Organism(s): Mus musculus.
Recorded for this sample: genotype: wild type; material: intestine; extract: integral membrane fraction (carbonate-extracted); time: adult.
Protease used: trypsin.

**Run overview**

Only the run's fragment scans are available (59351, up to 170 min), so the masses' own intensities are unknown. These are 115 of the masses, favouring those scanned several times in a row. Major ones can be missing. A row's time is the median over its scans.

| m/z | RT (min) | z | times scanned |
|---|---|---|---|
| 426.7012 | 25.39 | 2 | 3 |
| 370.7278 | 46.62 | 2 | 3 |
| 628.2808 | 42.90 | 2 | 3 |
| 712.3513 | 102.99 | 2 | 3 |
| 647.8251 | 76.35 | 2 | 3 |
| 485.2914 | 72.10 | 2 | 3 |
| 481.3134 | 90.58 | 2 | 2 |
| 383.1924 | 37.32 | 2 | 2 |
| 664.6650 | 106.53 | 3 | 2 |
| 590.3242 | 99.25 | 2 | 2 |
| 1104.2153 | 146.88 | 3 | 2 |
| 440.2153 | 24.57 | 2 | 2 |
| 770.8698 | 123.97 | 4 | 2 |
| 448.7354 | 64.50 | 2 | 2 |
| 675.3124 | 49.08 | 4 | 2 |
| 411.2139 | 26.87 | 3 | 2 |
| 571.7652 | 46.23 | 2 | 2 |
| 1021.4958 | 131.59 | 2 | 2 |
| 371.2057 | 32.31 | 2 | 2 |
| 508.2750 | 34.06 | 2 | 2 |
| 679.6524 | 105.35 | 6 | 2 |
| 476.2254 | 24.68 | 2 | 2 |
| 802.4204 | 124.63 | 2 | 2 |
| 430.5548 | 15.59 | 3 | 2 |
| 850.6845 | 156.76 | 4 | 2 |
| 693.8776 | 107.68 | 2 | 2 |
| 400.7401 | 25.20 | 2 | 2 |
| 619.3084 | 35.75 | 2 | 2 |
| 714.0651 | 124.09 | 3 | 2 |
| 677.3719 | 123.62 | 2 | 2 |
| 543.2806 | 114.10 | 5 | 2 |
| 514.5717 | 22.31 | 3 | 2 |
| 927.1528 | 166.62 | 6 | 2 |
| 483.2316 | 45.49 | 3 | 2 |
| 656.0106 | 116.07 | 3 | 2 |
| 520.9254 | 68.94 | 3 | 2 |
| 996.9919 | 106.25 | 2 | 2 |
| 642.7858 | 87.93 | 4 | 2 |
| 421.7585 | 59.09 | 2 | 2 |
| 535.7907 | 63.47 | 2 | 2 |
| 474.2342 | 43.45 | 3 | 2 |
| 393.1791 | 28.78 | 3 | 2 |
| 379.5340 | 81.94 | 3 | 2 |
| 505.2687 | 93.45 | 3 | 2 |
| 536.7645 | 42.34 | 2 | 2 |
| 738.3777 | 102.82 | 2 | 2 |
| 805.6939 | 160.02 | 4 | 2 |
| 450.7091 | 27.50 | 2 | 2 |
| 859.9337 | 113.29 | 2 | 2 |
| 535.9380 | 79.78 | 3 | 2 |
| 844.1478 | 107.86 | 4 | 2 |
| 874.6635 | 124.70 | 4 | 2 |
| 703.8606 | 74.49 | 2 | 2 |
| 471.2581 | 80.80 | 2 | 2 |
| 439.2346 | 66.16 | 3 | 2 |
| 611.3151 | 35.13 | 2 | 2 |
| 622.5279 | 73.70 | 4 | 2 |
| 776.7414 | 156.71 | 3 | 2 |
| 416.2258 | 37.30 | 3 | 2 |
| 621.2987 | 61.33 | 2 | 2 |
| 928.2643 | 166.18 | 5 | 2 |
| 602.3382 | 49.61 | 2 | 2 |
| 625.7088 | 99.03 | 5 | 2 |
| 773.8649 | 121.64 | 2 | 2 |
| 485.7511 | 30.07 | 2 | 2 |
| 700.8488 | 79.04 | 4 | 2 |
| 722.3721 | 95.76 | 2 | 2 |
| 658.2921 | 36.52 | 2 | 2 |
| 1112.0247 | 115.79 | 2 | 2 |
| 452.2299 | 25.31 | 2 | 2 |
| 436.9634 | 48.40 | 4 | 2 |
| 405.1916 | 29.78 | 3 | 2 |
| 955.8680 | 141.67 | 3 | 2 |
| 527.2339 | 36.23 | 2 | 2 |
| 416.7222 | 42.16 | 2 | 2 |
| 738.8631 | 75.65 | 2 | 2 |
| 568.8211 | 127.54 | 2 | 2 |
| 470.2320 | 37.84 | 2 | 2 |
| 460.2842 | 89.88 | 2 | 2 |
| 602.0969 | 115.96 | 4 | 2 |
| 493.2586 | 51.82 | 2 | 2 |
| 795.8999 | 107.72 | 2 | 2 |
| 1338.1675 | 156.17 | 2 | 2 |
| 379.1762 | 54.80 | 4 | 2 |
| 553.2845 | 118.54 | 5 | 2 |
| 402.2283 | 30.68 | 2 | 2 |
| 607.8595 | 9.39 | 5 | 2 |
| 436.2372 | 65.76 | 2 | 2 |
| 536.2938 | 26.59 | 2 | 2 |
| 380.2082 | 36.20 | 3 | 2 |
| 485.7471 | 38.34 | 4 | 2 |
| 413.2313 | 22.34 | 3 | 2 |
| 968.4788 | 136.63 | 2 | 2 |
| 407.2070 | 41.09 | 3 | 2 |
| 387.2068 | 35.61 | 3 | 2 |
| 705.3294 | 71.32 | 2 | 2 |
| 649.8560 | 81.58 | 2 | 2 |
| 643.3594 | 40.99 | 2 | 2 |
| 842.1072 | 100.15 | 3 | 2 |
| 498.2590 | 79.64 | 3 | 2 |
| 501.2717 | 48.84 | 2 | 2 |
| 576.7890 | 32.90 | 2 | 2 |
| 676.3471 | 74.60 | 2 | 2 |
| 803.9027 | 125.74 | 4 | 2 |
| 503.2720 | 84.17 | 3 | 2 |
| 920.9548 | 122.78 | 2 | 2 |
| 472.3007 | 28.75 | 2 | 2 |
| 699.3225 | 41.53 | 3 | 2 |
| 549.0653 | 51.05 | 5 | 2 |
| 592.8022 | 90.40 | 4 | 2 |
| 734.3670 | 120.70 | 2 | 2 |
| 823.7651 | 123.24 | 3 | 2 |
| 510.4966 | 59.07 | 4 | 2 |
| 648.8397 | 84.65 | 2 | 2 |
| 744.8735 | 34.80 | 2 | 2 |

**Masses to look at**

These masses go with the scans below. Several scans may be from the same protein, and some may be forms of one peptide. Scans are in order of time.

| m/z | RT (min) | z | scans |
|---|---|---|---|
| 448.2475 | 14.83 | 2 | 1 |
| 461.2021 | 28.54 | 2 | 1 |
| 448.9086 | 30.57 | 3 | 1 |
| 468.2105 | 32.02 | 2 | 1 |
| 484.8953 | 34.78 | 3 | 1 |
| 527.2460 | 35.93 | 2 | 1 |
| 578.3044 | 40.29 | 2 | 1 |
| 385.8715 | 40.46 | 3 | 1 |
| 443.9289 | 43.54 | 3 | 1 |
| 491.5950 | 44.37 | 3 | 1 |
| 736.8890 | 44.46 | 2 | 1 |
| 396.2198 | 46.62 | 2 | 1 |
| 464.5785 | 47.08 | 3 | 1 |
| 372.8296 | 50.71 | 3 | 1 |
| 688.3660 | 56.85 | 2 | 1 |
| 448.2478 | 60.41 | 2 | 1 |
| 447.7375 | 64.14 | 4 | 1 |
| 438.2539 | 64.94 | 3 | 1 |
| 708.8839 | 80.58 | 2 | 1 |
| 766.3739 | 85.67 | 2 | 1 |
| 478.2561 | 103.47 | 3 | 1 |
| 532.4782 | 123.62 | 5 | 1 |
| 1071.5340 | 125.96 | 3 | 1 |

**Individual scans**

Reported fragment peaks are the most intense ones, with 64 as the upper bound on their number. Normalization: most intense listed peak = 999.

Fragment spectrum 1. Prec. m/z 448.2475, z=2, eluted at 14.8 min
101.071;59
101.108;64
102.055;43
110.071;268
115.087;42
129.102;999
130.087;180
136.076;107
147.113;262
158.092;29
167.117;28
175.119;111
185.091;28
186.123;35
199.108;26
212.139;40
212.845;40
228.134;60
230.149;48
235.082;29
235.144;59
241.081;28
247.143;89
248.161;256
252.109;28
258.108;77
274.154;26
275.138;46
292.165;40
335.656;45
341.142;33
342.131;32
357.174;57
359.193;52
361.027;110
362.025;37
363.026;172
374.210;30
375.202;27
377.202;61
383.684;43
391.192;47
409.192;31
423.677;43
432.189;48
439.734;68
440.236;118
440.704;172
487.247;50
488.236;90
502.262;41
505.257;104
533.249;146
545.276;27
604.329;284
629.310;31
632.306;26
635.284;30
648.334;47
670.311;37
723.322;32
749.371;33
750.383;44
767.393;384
Possible identities: {"KYVQETK": "99%"}
What each peak is: {"129.10": "y1-H2O", "767.39": "y6", "604.33": "y5", "147.11": "y1", "248.16": "y2", "130.09": "y1-NH3", "136.08": "imm(Y)", "505.26": "y4", "488.24": "y4-NH3", "439.73": "prec-NH3²⁺", "101.11": "a1", "377.20": "y3", "101.07": "imm(Q)", "357.17": "VQE internal", "359.19": "y3-H2O", "487.25": "y4-H2O", "230.15": "y2-H2O", "648.33": "b5", "275.14": "b2-NH3", "102.06": "imm(E)", "502.26": "b4-NH3", "292.17": "b2", "374.21": "b3-NH3", "274.15": "b2-H2O"}

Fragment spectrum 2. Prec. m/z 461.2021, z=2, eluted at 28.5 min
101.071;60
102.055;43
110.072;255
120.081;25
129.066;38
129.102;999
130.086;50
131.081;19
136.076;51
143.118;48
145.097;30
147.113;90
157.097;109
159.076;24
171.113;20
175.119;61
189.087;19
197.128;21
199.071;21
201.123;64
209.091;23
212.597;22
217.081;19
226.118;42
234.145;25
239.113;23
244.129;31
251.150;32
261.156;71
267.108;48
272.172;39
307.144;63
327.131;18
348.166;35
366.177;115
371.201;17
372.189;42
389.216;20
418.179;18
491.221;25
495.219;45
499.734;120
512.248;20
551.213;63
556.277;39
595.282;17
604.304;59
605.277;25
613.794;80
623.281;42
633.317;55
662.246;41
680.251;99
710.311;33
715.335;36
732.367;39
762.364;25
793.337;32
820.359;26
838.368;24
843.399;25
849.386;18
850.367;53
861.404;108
Possible identities: {"AGLEDEC[+57.0215]K": "99%"}
What each peak is: {"129.10": "y1-H2O", "680.25": "y5", "147.11": "y1", "307.14": "y2", "551.21": "y4", "101.07": "a2", "850.37": "y7", "130.09": "y1-NH3", "267.11": "y4-H2O²⁺", "102.06": "imm(E)", "662.25": "y5-H2O", "129.07": "b2", "793.34": "y6", "418.18": "y3-H2O"}

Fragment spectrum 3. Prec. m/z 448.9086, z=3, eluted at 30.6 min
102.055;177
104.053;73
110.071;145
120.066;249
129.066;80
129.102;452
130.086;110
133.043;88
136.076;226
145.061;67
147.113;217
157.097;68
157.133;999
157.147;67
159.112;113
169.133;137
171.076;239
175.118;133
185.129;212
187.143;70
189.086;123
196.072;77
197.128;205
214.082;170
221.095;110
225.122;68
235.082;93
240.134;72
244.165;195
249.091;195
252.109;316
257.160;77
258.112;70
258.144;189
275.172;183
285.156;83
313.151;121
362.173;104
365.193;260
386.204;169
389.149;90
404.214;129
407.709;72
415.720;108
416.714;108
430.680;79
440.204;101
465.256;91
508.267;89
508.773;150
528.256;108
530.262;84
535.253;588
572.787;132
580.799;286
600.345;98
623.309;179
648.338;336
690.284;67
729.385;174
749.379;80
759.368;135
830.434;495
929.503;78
Possible identities: {"ALGSSVTENNKPK": "99%"}
What each peak is: {"157.13": "a2", "830.43": "y7", "129.10": "y1-H2O", "580.80": "y11²⁺", "365.19": "y6²⁺", "147.11": "y1", "185.13": "b2", "244.17": "y2", "258.14": "LGS internal", "102.06": "imm(E)", "729.39": "y6", "508.77": "y9²⁺", "130.09": "y1-NH3", "415.72": "y7²⁺", "600.35": "y5", "465.26": "y8²⁺", "929.50": "y8", "240.13": "LGS-H2O internal"}

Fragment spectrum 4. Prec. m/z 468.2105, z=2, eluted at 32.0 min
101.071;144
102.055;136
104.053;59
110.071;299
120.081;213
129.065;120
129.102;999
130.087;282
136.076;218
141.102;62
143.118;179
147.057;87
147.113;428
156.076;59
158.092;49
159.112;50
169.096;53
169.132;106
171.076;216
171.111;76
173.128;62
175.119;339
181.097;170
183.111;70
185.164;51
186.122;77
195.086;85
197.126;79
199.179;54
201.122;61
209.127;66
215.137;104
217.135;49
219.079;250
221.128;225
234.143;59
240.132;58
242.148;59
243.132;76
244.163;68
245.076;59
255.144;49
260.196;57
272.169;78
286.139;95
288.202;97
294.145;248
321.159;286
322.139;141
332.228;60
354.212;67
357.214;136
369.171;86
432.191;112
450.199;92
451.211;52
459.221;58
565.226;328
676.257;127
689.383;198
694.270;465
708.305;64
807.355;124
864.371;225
Relative to scan 2, the neutral mass is about 14.02 Da heavier. The peaks in common include that scan's b2 and y1. Moved by the same mass: that scan's y2 to 321.16, y4 to 565.23, y5 to 694.27, y6 to 807.36, y7 to 864.37.
Possible identities: {"AGLEDEC[+71.0371]K": "90%"}
What each peak is: {"129.10": "y1-H2O", "694.27": "y5", "147.11": "y1", "565.23": "y4", "321.16": "y2", "130.09": "y1-NH3", "864.37": "y7", "101.07": "a2", "102.06": "imm(E)", "676.26": "y5-H2O", "807.36": "y6", "129.07": "b2", "432.19": "y3-H2O", "450.20": "y3", "242.15": "b3"}

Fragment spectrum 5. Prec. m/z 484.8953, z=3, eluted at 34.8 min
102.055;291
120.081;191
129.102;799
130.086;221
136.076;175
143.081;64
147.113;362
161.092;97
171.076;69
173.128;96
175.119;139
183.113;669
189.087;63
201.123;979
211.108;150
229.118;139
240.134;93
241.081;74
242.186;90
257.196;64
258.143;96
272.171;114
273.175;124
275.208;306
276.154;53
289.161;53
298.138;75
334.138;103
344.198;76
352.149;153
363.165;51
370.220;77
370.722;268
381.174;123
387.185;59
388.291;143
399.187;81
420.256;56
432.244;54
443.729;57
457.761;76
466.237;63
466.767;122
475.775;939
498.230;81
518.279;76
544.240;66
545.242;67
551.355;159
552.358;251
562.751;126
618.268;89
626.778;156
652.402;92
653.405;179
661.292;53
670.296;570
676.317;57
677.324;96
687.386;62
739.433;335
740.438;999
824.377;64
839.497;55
Possible identities: {"LSQEEYERQDR": "99%"}
What each peak is: {"201.12": "b2", "183.11": "b2-H2O", "670.30": "y10²⁺", "102.06": "imm(E)", "136.08": "imm(Y)", "626.78": "y9²⁺", "175.12": "y1", "562.75": "y8²⁺", "173.13": "a2", "618.27": "y9-NH3²⁺", "498.23": "y7²⁺", "661.29": "y10-H2O²⁺"}
Probable co-eluting peptide: EVSTYIKK, 2+, precursor 484.28. Ions: y1 147.11, b2 229.12, y2 275.21, y3 388.29, y4 551.36, y5 652.40, y6 739.43

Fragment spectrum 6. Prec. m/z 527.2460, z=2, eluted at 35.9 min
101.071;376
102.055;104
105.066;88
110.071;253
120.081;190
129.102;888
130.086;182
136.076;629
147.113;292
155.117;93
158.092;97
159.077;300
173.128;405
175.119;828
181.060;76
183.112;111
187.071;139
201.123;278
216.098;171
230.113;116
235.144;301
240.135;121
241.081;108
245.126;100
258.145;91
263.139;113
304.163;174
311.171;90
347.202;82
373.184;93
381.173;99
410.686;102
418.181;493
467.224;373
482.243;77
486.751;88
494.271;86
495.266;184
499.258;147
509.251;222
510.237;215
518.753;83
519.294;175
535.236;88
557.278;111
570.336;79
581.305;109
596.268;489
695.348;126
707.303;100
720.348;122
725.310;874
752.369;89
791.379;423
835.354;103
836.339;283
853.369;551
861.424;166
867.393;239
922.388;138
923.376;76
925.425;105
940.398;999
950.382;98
Possible identities: {"LSQEEYER": "99%"}
What each peak is: {"940.40": "y7", "725.31": "y5", "175.12": "y1", "136.08": "imm(Y)", "853.37": "y6", "418.18": "y6-H2O²⁺", "596.27": "y4", "173.13": "a2", "101.07": "imm(Q)", "467.22": "y3", "836.34": "y6-NH3", "201.12": "b2", "304.16": "y2", "216.10": "SQ internal", "922.39": "y7-H2O", "183.11": "b2-H2O", "102.06": "imm(E)", "835.35": "y6-H2O", "707.30": "y5-H2O", "158.09": "y1-NH3", "311.17": "b3-H2O", "923.38": "y7-NH3"}

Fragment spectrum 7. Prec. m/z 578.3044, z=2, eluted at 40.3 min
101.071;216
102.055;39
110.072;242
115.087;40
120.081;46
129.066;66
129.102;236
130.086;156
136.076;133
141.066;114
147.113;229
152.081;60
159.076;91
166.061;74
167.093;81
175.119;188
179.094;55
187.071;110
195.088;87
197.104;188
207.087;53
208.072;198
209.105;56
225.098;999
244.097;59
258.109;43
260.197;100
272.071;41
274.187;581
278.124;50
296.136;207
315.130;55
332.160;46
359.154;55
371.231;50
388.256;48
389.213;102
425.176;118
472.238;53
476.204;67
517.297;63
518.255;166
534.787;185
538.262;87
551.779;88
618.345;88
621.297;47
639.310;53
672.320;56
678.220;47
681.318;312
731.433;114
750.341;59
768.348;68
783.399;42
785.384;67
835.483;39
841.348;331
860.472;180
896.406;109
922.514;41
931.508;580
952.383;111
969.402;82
Possible identities: {"SHAELTEQIK": "99%"}
What each peak is: {"225.10": "b2", "931.51": "y8", "110.07": "imm(H)", "129.10": "y1-H2O", "147.11": "y1", "101.07": "imm(Q)", "296.14": "b3", "197.10": "a2", "534.79": "y9²⁺", "860.47": "y7", "130.09": "y1-NH3", "425.18": "b4", "731.43": "y6", "896.41": "b8", "260.20": "y2", "618.35": "y5", "538.26": "b5", "768.35": "b7", "517.30": "y4", "750.34": "b7-H2O", "209.11": "HA internal", "359.15": "TEQ internal", "207.09": "b2-H2O", "639.31": "b6", "472.24": "LTEQ internal", "371.23": "y3-NH3", "278.12": "b3-H2O", "388.26": "y3", "621.30": "b6-H2O", "258.11": "EQ internal", "102.06": "imm(E)"}
Probable co-eluting peptide: ADQC[+57.0215]YEDVR, 2+, precursor 578.24. Ions: y1 175.12, b2 187.07, y2 274.19, b3 315.13, y3 389.21, y4 518.26, y5 681.32, y6 841.35, y7 969.40

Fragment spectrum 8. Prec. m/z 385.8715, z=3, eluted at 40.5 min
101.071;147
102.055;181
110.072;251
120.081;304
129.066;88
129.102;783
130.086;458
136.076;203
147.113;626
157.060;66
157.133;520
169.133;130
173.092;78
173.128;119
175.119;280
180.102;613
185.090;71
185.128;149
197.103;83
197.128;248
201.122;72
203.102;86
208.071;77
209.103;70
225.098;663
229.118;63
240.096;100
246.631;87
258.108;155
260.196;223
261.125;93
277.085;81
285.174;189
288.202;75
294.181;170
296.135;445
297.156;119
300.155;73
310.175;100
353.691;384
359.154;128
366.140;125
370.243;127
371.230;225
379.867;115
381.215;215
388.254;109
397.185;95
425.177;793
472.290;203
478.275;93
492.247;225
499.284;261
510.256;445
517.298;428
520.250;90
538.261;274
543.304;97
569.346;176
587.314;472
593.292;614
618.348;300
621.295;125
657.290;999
Same neutral mass as scan 7, at another charge and at about the same time. Recurring here: scan 7's b3, b4, b5, y1, y2, y3, y4 and y5.
Possible identities: {"SHAELTEQIK": "99%"}
What each peak is: {"425.18": "b4", "129.10": "y1-H2O", "225.10": "b2", "147.11": "y1", "130.09": "y1-NH3", "296.14": "b3", "517.30": "y4", "618.35": "y5", "538.26": "b5", "499.28": "y4-H2O", "110.07": "imm(H)", "371.23": "y3-NH3", "260.20": "y2", "102.06": "imm(E)", "101.07": "imm(Q)", "359.15": "TEQ internal", "370.24": "y3-H2O", "621.30": "b6-H2O", "379.87": "prec-H2O³⁺", "388.25": "y3", "397.19": "a4", "520.25": "b5-H2O", "197.10": "a2"}

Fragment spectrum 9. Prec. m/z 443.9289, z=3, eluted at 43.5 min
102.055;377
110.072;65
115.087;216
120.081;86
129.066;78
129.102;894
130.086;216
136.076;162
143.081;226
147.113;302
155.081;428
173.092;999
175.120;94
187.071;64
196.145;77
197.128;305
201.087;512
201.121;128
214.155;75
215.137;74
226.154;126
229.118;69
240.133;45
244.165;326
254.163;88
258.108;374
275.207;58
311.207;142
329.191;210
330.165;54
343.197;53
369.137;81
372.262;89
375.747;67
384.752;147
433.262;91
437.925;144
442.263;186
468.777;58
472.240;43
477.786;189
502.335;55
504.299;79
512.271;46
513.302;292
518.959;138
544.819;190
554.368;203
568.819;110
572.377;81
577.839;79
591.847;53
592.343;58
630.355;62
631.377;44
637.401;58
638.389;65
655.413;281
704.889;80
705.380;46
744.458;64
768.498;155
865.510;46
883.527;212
Possible identities: {"QISEKLENIKK": "90%"}
What each peak is: {"129.10": "y1-H2O", "102.06": "imm(E)", "147.11": "y1", "130.09": "y1-NH3", "544.82": "y9²⁺", "437.93": "prec-H2O³⁺", "214.16": "a2", "744.46": "y6", "275.21": "y2", "592.34": "b10²⁺", "502.34": "y4", "631.38": "y5"}

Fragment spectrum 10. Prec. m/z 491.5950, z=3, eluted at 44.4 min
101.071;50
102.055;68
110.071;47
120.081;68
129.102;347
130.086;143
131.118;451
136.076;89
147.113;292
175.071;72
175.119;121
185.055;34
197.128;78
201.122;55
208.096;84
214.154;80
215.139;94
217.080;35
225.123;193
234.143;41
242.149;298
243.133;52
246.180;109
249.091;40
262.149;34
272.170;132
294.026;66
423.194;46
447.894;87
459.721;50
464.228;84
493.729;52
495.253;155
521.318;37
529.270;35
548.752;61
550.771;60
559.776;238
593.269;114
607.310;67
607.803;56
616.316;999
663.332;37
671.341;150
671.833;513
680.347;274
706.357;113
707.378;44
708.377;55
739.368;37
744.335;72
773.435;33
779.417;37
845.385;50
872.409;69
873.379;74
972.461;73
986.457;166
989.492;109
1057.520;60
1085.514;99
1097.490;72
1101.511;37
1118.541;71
Possible identities: {"LQLESEREQNVK": "99%"}
What each peak is: {"616.32": "y10²⁺", "671.83": "y11-NH3²⁺", "129.10": "y1-H2O", "242.15": "b2", "147.11": "y1", "680.35": "y11²⁺", "559.78": "y9²⁺", "225.12": "b2-NH3", "495.25": "y8²⁺", "671.34": "y11-H2O²⁺", "130.09": "y1-NH3", "246.18": "y2", "989.49": "y8", "215.14": "LE-CO internal", "214.15": "a2", "1118.54": "y9", "102.06": "imm(E)", "607.31": "y10-H2O²⁺", "550.77": "y9-H2O²⁺", "607.80": "y10-NH3²⁺", "243.13": "LE internal", "101.07": "imm(Q)", "1101.51": "y9-NH3", "217.08": "ES internal"}

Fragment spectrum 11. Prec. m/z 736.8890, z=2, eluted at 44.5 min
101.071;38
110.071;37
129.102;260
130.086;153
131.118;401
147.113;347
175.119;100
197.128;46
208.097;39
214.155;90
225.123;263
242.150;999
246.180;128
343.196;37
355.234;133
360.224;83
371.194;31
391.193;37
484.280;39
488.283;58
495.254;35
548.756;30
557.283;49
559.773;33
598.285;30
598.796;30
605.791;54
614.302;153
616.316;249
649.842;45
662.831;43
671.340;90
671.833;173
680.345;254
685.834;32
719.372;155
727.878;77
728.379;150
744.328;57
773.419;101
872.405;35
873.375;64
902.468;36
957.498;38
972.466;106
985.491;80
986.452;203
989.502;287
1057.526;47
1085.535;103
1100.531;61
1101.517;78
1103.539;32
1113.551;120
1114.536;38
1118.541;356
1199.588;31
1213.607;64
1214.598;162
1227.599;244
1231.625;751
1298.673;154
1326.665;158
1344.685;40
Same neutral mass as scan 10, at another charge and at about the same time. The peaks in common include scan 10's y1, y2, y8, y8²⁺, y9, y9²⁺, y10²⁺ and y11²⁺.
Possible identities: {"LQLESEREQNVK": "99%"}
What each peak is: {"242.15": "b2", "1231.63": "y10", "1118.54": "y9", "147.11": "y1", "989.50": "y8", "225.12": "b2-NH3", "129.10": "y1-H2O", "680.35": "y11²⁺", "616.32": "y10²⁺", "1227.60": "b10", "671.83": "y11-NH3²⁺", "1214.60": "y10-NH3", "1326.67": "b11", "1298.67": "a11", "130.09": "y1-NH3", "614.30": "b10²⁺", "728.38": "prec-NH3²⁺", "355.23": "b3", "246.18": "y2", "1113.55": "b9", "972.47": "y8-NH3", "773.42": "y6", "671.34": "y11-H2O²⁺", "214.16": "a2", "360.22": "y3", "985.49": "b8", "1101.52": "y9-NH3", "727.88": "prec-H2O²⁺", "1213.61": "y10-H2O", "1100.53": "y9-H2O", "488.28": "y4", "605.79": "b10-NH3²⁺", "557.28": "b9²⁺", "484.28": "b4", "957.50": "a8", "101.07": "imm(Q)", "343.20": "y3-NH3", "902.47": "y7", "495.25": "y8²⁺", "559.77": "y9²⁺", "371.19": "QLE internal"}

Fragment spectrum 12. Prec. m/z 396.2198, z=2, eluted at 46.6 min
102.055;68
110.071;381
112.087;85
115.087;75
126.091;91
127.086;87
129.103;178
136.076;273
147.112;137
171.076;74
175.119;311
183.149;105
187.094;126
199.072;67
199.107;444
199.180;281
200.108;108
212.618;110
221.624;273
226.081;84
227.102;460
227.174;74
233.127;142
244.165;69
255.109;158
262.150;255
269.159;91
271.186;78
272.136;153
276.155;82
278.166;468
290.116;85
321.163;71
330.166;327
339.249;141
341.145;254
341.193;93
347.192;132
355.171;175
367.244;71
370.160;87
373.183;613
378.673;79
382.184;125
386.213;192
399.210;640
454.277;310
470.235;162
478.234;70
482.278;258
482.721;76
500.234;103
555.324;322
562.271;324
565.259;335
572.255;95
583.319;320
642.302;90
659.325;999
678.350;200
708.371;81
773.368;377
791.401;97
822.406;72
Possible identities: {"ILSMAEK": "90%"}
What each peak is: {"565.26": "y5", "330.17": "y3-NH3", "199.18": "a2", "678.35": "y6", "129.10": "y1-H2O", "147.11": "y1", "347.19": "y3", "276.16": "y2", "227.17": "b2", "478.23": "y4", "102.06": "imm(E)"}
Probable co-eluting peptide: TDRPLPENPYHSR, 4+, precursor 396.20. Ions: y1 175.12, y2 262.15, b3 373.18, y3 399.21, b4 470.24, y4 562.27, b5 583.32, y5 659.33, y6 773.37

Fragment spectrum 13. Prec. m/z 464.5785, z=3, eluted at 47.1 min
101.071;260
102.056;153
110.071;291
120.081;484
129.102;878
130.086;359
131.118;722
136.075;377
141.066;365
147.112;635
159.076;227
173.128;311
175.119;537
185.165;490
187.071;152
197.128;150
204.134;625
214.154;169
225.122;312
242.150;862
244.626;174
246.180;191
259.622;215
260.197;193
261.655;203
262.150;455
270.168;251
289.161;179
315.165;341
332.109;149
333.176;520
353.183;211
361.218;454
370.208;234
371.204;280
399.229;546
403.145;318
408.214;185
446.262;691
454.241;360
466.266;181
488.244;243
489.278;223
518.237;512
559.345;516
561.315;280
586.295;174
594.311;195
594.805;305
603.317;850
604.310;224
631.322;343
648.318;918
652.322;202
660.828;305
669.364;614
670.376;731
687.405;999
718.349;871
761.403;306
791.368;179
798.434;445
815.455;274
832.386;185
Possible identities: {"KQNM[+15.9949]ILSDEAVK": "99%"}
What each peak is: {"648.32": "y6", "129.10": "y1-H2O", "446.26": "y4", "147.11": "y1", "518.24": "b4", "454.24": "b4-CH4SO", "130.09": "y1-NH3", "631.32": "b5", "403.15": "SDEA internal", "761.40": "y7", "371.20": "b3", "101.07": "imm(Q)", "259.62": "b4²⁺", "246.18": "y2", "102.06": "imm(E)", "332.11": "SDE internal"}
Probable co-eluting peptide: IQQIIEGK, 2+, precursor 464.78. Ions: y2 204.13, b2 242.15, y3 333.18, b3 370.21, y5 559.35, y6 687.41, y7 815.46

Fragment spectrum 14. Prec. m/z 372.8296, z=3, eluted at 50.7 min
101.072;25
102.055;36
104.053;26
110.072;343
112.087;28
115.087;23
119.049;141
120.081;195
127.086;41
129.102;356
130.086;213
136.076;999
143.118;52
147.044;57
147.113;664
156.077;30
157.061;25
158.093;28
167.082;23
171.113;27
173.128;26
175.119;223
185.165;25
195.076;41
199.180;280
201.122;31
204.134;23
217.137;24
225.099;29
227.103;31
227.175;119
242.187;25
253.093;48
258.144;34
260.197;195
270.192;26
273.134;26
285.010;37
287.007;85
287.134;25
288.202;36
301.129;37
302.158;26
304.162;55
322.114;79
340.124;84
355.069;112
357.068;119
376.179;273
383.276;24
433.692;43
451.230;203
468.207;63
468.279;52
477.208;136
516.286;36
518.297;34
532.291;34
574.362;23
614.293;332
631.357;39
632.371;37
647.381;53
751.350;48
Possible identities: {"YSDHYFER": "99%"}
What each peak is: {"136.08": "imm(Y)", "110.07": "imm(H)", "614.29": "y4", "376.18": "y5²⁺", "175.12": "y1", "451.23": "y3", "120.08": "imm(F)", "477.21": "y7²⁺", "340.12": "SDH internal", "322.11": "SDH-H2O internal", "468.21": "y7-H2O²⁺", "304.16": "y2", "751.35": "y5", "253.09": "DH internal", "433.69": "y6²⁺", "301.13": "HY internal", "102.06": "imm(E)", "225.10": "DH-CO internal", "112.09": "imm(R-NH3)", "158.09": "y1-NH3", "273.13": "HY-CO internal", "287.13": "y2-NH3"}

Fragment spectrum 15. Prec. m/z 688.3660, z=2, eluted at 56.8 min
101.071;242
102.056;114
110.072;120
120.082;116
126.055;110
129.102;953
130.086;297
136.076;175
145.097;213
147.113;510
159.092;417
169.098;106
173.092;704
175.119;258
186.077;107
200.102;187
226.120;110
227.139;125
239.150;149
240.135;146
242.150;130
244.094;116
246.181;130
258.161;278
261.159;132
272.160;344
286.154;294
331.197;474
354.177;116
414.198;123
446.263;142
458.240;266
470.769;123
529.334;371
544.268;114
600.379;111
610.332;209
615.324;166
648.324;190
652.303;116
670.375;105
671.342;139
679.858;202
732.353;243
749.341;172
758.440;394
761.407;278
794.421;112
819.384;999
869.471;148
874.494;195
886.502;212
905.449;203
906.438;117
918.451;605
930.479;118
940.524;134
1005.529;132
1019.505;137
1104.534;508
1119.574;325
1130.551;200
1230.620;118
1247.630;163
Against scan 13, the neutral mass is about 16.00 Da lighter. The peaks in common include scan 13's y1, y2, y4, y6 and y7. Shifted by that mass: that scan's b5 to 615.32.
Possible identities: {"KQNMILSDEAVK": "99%"}
What each peak is: {"129.10": "y1-H2O", "147.11": "y1", "1119.57": "y10", "130.09": "y1-NH3", "761.41": "y7", "101.07": "imm(Q)", "679.86": "prec-NH3²⁺", "1130.55": "b10", "874.49": "y8", "648.32": "y6", "615.32": "b5", "1247.63": "y11", "239.15": "b2-H2O", "240.14": "b2-NH3", "446.26": "y4", "1005.53": "y9", "246.18": "y2", "930.48": "b8", "1230.62": "y11-NH3", "354.18": "b3-NH3", "544.27": "y5-NH3", "102.06": "imm(E)"}

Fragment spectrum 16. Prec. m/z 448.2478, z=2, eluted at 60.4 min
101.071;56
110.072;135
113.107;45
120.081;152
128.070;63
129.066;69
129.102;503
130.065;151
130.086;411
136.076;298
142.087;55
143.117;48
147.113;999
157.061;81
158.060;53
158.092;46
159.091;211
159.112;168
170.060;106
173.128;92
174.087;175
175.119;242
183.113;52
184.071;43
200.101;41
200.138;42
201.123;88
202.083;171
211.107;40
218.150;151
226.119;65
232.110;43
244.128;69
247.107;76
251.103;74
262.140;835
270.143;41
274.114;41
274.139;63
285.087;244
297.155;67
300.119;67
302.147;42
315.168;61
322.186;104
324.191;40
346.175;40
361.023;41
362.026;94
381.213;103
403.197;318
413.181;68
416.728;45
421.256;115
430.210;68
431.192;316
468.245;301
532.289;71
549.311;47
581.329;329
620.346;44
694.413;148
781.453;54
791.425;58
Possible identities: {"NSLISYAK": "99%"}
What each peak is: {"147.11": "y1", "129.10": "y1-H2O", "130.09": "y1-NH3", "581.33": "y5", "468.25": "y4", "136.08": "imm(Y)", "174.09": "a2", "202.08": "b2", "218.15": "y2", "694.41": "y6", "381.21": "y3", "201.12": "y2-NH3", "297.16": "b3-H2O", "315.17": "b3", "184.07": "b2-H2O", "200.14": "y2-H2O"}

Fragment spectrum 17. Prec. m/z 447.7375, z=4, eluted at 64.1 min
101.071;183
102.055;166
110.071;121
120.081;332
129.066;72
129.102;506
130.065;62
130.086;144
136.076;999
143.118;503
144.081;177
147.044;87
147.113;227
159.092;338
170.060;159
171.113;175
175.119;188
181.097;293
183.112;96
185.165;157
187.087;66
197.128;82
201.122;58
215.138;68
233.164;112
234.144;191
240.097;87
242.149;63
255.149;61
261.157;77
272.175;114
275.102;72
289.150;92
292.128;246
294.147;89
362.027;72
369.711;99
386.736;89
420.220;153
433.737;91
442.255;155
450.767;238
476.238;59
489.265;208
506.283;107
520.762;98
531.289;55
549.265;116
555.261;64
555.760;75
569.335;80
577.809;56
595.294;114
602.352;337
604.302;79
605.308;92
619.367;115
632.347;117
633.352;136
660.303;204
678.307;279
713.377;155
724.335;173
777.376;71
Possible identities: {"KKEQLQQQVEEWSK": "99%"}
What each peak is: {"129.10": "b2²⁺", "159.09": "imm(W)", "678.31": "y5", "147.11": "y1", "660.30": "y5-H2O", "234.14": "y2", "101.07": "imm(Q)", "102.06": "imm(E)", "442.26": "b7²⁺", "420.22": "y3", "130.09": "y1-NH3", "549.27": "y4", "506.28": "b8²⁺", "369.71": "b6-NH3²⁺", "433.74": "b7-NH3²⁺", "777.38": "y6"}

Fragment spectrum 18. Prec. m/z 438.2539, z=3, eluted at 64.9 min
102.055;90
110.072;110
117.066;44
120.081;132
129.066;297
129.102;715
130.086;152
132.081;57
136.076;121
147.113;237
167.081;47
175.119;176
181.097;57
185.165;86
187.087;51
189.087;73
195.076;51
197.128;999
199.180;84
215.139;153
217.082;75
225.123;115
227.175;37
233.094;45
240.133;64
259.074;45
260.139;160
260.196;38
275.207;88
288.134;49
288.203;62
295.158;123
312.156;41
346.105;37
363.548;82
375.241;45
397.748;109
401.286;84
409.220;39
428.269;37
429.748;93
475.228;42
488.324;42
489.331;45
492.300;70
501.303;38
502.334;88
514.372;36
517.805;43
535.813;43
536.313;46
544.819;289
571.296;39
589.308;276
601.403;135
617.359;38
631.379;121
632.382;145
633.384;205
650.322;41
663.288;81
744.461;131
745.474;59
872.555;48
Relative to scan 9, the neutral mass is about 17.03 Da lighter. The peaks in common include scan 9's y1, y2, y4, y5, y6 and y9²⁺.
Possible identities: {"[-17.0265]-QISEKLENIKK": "99%"}
What each peak is: {"197.13": "a2", "129.10": "y1-H2O", "544.82": "y9²⁺", "147.11": "y1", "130.09": "y1-NH3", "744.46": "y6", "631.38": "y5", "225.12": "b2", "102.06": "imm(E)", "502.33": "y4", "275.21": "y2", "363.55": "y9³⁺", "492.30": "y8-H2O²⁺", "872.56": "y7", "536.31": "y9-H2O²⁺ isotope", "535.81": "y9-H2O²⁺", "312.16": "b3", "501.30": "y8²⁺", "428.27": "y7-NH3²⁺"}

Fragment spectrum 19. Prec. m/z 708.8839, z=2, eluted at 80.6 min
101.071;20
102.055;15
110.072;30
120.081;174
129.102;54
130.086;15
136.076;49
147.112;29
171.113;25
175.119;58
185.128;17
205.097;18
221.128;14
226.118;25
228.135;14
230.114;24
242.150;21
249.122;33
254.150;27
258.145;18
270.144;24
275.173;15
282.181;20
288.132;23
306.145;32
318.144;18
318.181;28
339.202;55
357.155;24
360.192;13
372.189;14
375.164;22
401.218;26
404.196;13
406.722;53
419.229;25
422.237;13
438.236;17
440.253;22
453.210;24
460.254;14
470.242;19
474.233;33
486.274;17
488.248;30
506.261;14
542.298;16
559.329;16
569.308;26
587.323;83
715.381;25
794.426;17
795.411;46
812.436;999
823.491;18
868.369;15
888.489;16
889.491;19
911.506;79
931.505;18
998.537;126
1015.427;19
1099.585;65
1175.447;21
Possible identities: {"LGFTSVPQGQNLR": "99%"}
What each peak is: {"812.44": "y7", "120.08": "imm(F)", "998.54": "y9", "587.32": "y5", "911.51": "y8", "1099.59": "y10", "175.12": "y1", "406.72": "y7²⁺", "795.41": "y7-NH3", "249.12": "FT internal", "306.15": "GFT internal", "488.25": "b5-H2O", "318.18": "b3", "401.22": "b4-H2O", "419.23": "b4", "171.11": "b2", "715.38": "y6", "226.12": "PQ internal", "288.13": "GFT-H2O internal", "101.07": "imm(Q)", "205.10": "GF internal", "506.26": "b5", "228.14": "NL internal", "221.13": "FT-CO internal"}

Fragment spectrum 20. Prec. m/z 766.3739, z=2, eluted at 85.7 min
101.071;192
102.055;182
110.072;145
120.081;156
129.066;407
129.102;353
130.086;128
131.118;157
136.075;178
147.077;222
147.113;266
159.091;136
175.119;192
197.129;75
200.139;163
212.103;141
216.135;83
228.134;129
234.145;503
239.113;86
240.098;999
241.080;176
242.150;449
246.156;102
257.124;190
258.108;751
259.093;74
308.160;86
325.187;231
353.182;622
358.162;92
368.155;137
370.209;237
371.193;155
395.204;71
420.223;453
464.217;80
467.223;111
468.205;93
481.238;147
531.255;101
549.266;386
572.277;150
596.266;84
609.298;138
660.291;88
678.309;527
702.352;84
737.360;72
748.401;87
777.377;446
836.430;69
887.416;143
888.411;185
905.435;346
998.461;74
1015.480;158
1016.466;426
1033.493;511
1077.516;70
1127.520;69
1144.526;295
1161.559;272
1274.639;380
Compared with scan 17, this peptide measures about 256.19 Da lighter. The peaks in common include that scan's y1, y2, y3, y4, y5 and y6.
Possible identities: {"EQLQQQVEEWSK": "99%"}
What each peak is: {"240.10": "b2-H2O", "258.11": "b2", "353.18": "b3-H2O", "678.31": "y5", "1033.49": "y8", "234.15": "y2", "420.22": "y3", "242.15": "QL internal", "777.38": "y6", "1016.47": "y8-NH3", "549.27": "y4", "1274.64": "y10", "129.10": "y1-H2O", "905.44": "y7", "1144.53": "y9-NH3", "1161.56": "y9", "147.11": "y1", "370.21": "QLQ internal", "101.07": "imm(Q)", "257.12": "QQ internal", "888.41": "y7-NH3", "102.06": "a1", "241.08": "b2-NH3", "200.14": "QV-CO internal", "1015.48": "y8-H2O", "371.19": "b3", "572.28": "y9-H2O²⁺", "481.24": "b4-H2O", "609.30": "b5-H2O", "159.09": "imm(W)", "228.13": "QV internal", "130.09": "y1-NH3", "531.26": "y4-H2O", "358.16": "VEE internal", "216.14": "y2-H2O", "259.09": "EE internal", "737.36": "b6-H2O", "836.43": "b7-H2O"}

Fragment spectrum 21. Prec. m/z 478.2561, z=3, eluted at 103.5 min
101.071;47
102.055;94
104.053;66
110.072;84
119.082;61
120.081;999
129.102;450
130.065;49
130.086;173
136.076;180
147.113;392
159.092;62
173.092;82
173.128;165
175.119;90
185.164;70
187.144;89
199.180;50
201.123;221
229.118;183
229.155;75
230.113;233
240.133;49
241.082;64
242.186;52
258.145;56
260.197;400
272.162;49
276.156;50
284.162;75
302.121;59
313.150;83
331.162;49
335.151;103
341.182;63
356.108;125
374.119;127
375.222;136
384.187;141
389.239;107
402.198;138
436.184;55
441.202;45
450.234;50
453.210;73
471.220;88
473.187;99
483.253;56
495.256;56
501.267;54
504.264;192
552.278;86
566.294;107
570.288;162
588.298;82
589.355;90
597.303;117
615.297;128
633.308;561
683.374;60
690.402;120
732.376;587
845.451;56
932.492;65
Possible identities: {"TQTAVSIVEEDLK": "99%"}
What each peak is: {"732.38": "y6", "633.31": "y5", "129.10": "y1-H2O", "260.20": "y2", "147.11": "y1", "230.11": "b2", "201.12": "SI internal", "504.26": "y4", "229.12": "VE internal", "130.09": "y1-NH3", "173.13": "SI-CO internal", "570.29": "b6-H2O", "384.19": "b4-H2O", "402.20": "b4", "375.22": "y3", "615.30": "y5-H2O", "374.12": "EED internal", "356.11": "EED-H2O internal", "473.19": "VEED internal", "102.06": "imm(E)", "313.15": "b3-H2O", "588.30": "b6", "173.09": "TA internal", "932.49": "y8", "683.37": "b7-H2O", "258.15": "AVS internal", "483.25": "b5-H2O", "501.27": "b5", "242.19": "y2-H2O", "240.13": "AVS-H2O internal", "272.16": "TAV internal", "331.16": "b3", "101.07": "imm(Q)"}
Probable co-eluting peptide: KSAYFFTSIIEK, 3+, precursor 478.59. Ions: y2 276.16, y3 389.24, b4 450.23, y5 589.36, b5 597.30, y6 690.40

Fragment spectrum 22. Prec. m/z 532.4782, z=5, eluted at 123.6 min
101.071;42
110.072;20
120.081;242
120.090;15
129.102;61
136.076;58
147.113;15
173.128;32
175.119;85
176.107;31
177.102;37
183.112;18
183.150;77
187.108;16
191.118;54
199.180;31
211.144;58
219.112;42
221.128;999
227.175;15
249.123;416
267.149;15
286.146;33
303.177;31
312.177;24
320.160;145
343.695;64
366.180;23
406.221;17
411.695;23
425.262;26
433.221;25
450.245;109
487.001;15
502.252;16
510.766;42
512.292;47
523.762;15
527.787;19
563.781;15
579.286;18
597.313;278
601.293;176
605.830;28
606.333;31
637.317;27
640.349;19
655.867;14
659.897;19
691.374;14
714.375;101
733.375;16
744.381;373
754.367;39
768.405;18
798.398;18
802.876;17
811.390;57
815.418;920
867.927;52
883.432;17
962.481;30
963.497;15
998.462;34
Possible identities: {"SIREDLPIINSFFKDDQQSLHR": "99%"}
What each peak is: {"120.08": "imm(F)", "601.29": "b5", "714.38": "b6", "175.12": "y1", "811.39": "y13²⁺", "867.93": "y14²⁺", "512.29": "y4", "101.07": "imm(Q)", "754.37": "y12²⁺", "998.46": "y8", "173.13": "a2", "637.32": "y10²⁺", "425.26": "y3", "433.22": "y7-H2O²⁺", "312.18": "y2", "110.07": "imm(H)", "640.35": "y5", "768.41": "y6", "183.11": "b2-H2O", "406.22": "b7²⁺", "802.88": "y13-NH3²⁺", "883.43": "y7", "563.78": "y9²⁺"}
Probable co-eluting peptide: TFAFFFQR, 2+, precursor 532.27. Ions: b2 249.12, y2 303.18, b3 320.16, y3 450.25, y4 597.31, y5 744.38, y6 815.42, y7 962.48

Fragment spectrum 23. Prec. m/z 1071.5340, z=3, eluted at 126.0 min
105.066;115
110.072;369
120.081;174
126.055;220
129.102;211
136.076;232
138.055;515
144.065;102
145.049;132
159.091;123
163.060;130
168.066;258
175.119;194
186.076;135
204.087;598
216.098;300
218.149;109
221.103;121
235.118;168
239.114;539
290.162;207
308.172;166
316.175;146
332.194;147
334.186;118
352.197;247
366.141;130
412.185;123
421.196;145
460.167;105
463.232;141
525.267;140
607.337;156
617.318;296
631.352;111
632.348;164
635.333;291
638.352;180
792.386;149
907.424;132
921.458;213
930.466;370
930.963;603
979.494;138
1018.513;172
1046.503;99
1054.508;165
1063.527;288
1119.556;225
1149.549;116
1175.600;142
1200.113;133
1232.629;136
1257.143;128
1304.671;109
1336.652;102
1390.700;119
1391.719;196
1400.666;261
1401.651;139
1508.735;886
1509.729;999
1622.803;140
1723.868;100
Possible identities: {"SQEDLEIALTHKDDNISALTNC[+57.0215]ITQLNR": "90%"}
What each peak is: {"110.07": "imm(H)", "216.10": "b2", "1119.56": "y9", "175.12": "y1", "1018.51": "y8", "316.18": "y5²⁺", "979.49": "y17-H2O²⁺", "1232.63": "y10", "1390.70": "y12", "631.35": "y5", "460.17": "b4"}

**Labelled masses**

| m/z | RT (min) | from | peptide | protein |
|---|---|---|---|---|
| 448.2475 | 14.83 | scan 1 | KYVQETK | Mia3 |
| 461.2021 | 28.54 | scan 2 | AGLEDEC[+57.0215]K | Mia3 |
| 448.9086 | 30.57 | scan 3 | ALGSSVTENNKPK | Mia3 |
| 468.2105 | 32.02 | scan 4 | AGLEDEC[+71.0371]K | Mia3 |
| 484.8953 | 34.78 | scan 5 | LSQEEYERQDR | Mia3 |
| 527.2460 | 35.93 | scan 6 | LSQEEYER | Mia3 |
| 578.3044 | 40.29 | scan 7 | SHAELTEQIK | a variant or close relative of Mia3 |
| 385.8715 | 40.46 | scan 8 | SHAELTEQIK | a variant or close relative of Mia3 |
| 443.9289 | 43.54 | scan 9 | QISEKLENIKK | Mia3 |
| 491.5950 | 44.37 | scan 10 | LQLESEREQNVK | Mia3 |
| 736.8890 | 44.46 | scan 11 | LQLESEREQNVK | Mia3 |
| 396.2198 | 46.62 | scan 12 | ILSMAEK | Mia3 |
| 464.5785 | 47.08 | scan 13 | KQNM[+15.9949]ILSDEAVK | Mia3 |
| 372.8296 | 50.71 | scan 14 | YSDHYFER | St6galnac2 |
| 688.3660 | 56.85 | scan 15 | KQNMILSDEAVK | Mia3 |
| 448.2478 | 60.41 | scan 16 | NSLISYAK | St6galnac2 |
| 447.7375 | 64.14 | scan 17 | KKEQLQQQVEEWSK | Mia3 |
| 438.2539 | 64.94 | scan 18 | [-17.0265]-QISEKLENIKK | Mia3 |
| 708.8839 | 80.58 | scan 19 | LGFTSVPQGQNLR | St6galnac2 |
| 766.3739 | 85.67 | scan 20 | EQLQQQVEEWSK | Mia3 |
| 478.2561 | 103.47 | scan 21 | TQTAVSIVEEDLK | Mia3 |
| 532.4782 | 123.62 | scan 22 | SIREDLPIINSFFKDDQQSLHR | Mia3 |
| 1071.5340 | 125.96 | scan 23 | SQEDLEIALTHKDDNISALTNC[+57.0215]ITQLNR | Mia3 |

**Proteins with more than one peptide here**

- Scans 1, 2, 3, 4, 5, 6, 7, 8, 9, 10, 11, 12, 13, 15, 17, 18, 20, 21, 22 and 23: 15 peptides of Transport and Golgi organization protein 1 homolog (Mia3, Q8BI84) or of its close relatives.
- Scans 14, 16 and 19: 3 peptides of Alpha-N-acetylgalactosaminide alpha-2,6-sialyltransferase 2 (St6galnac2, P70277). These scans cover residues 205-225 and 332-339 of its 373 residues.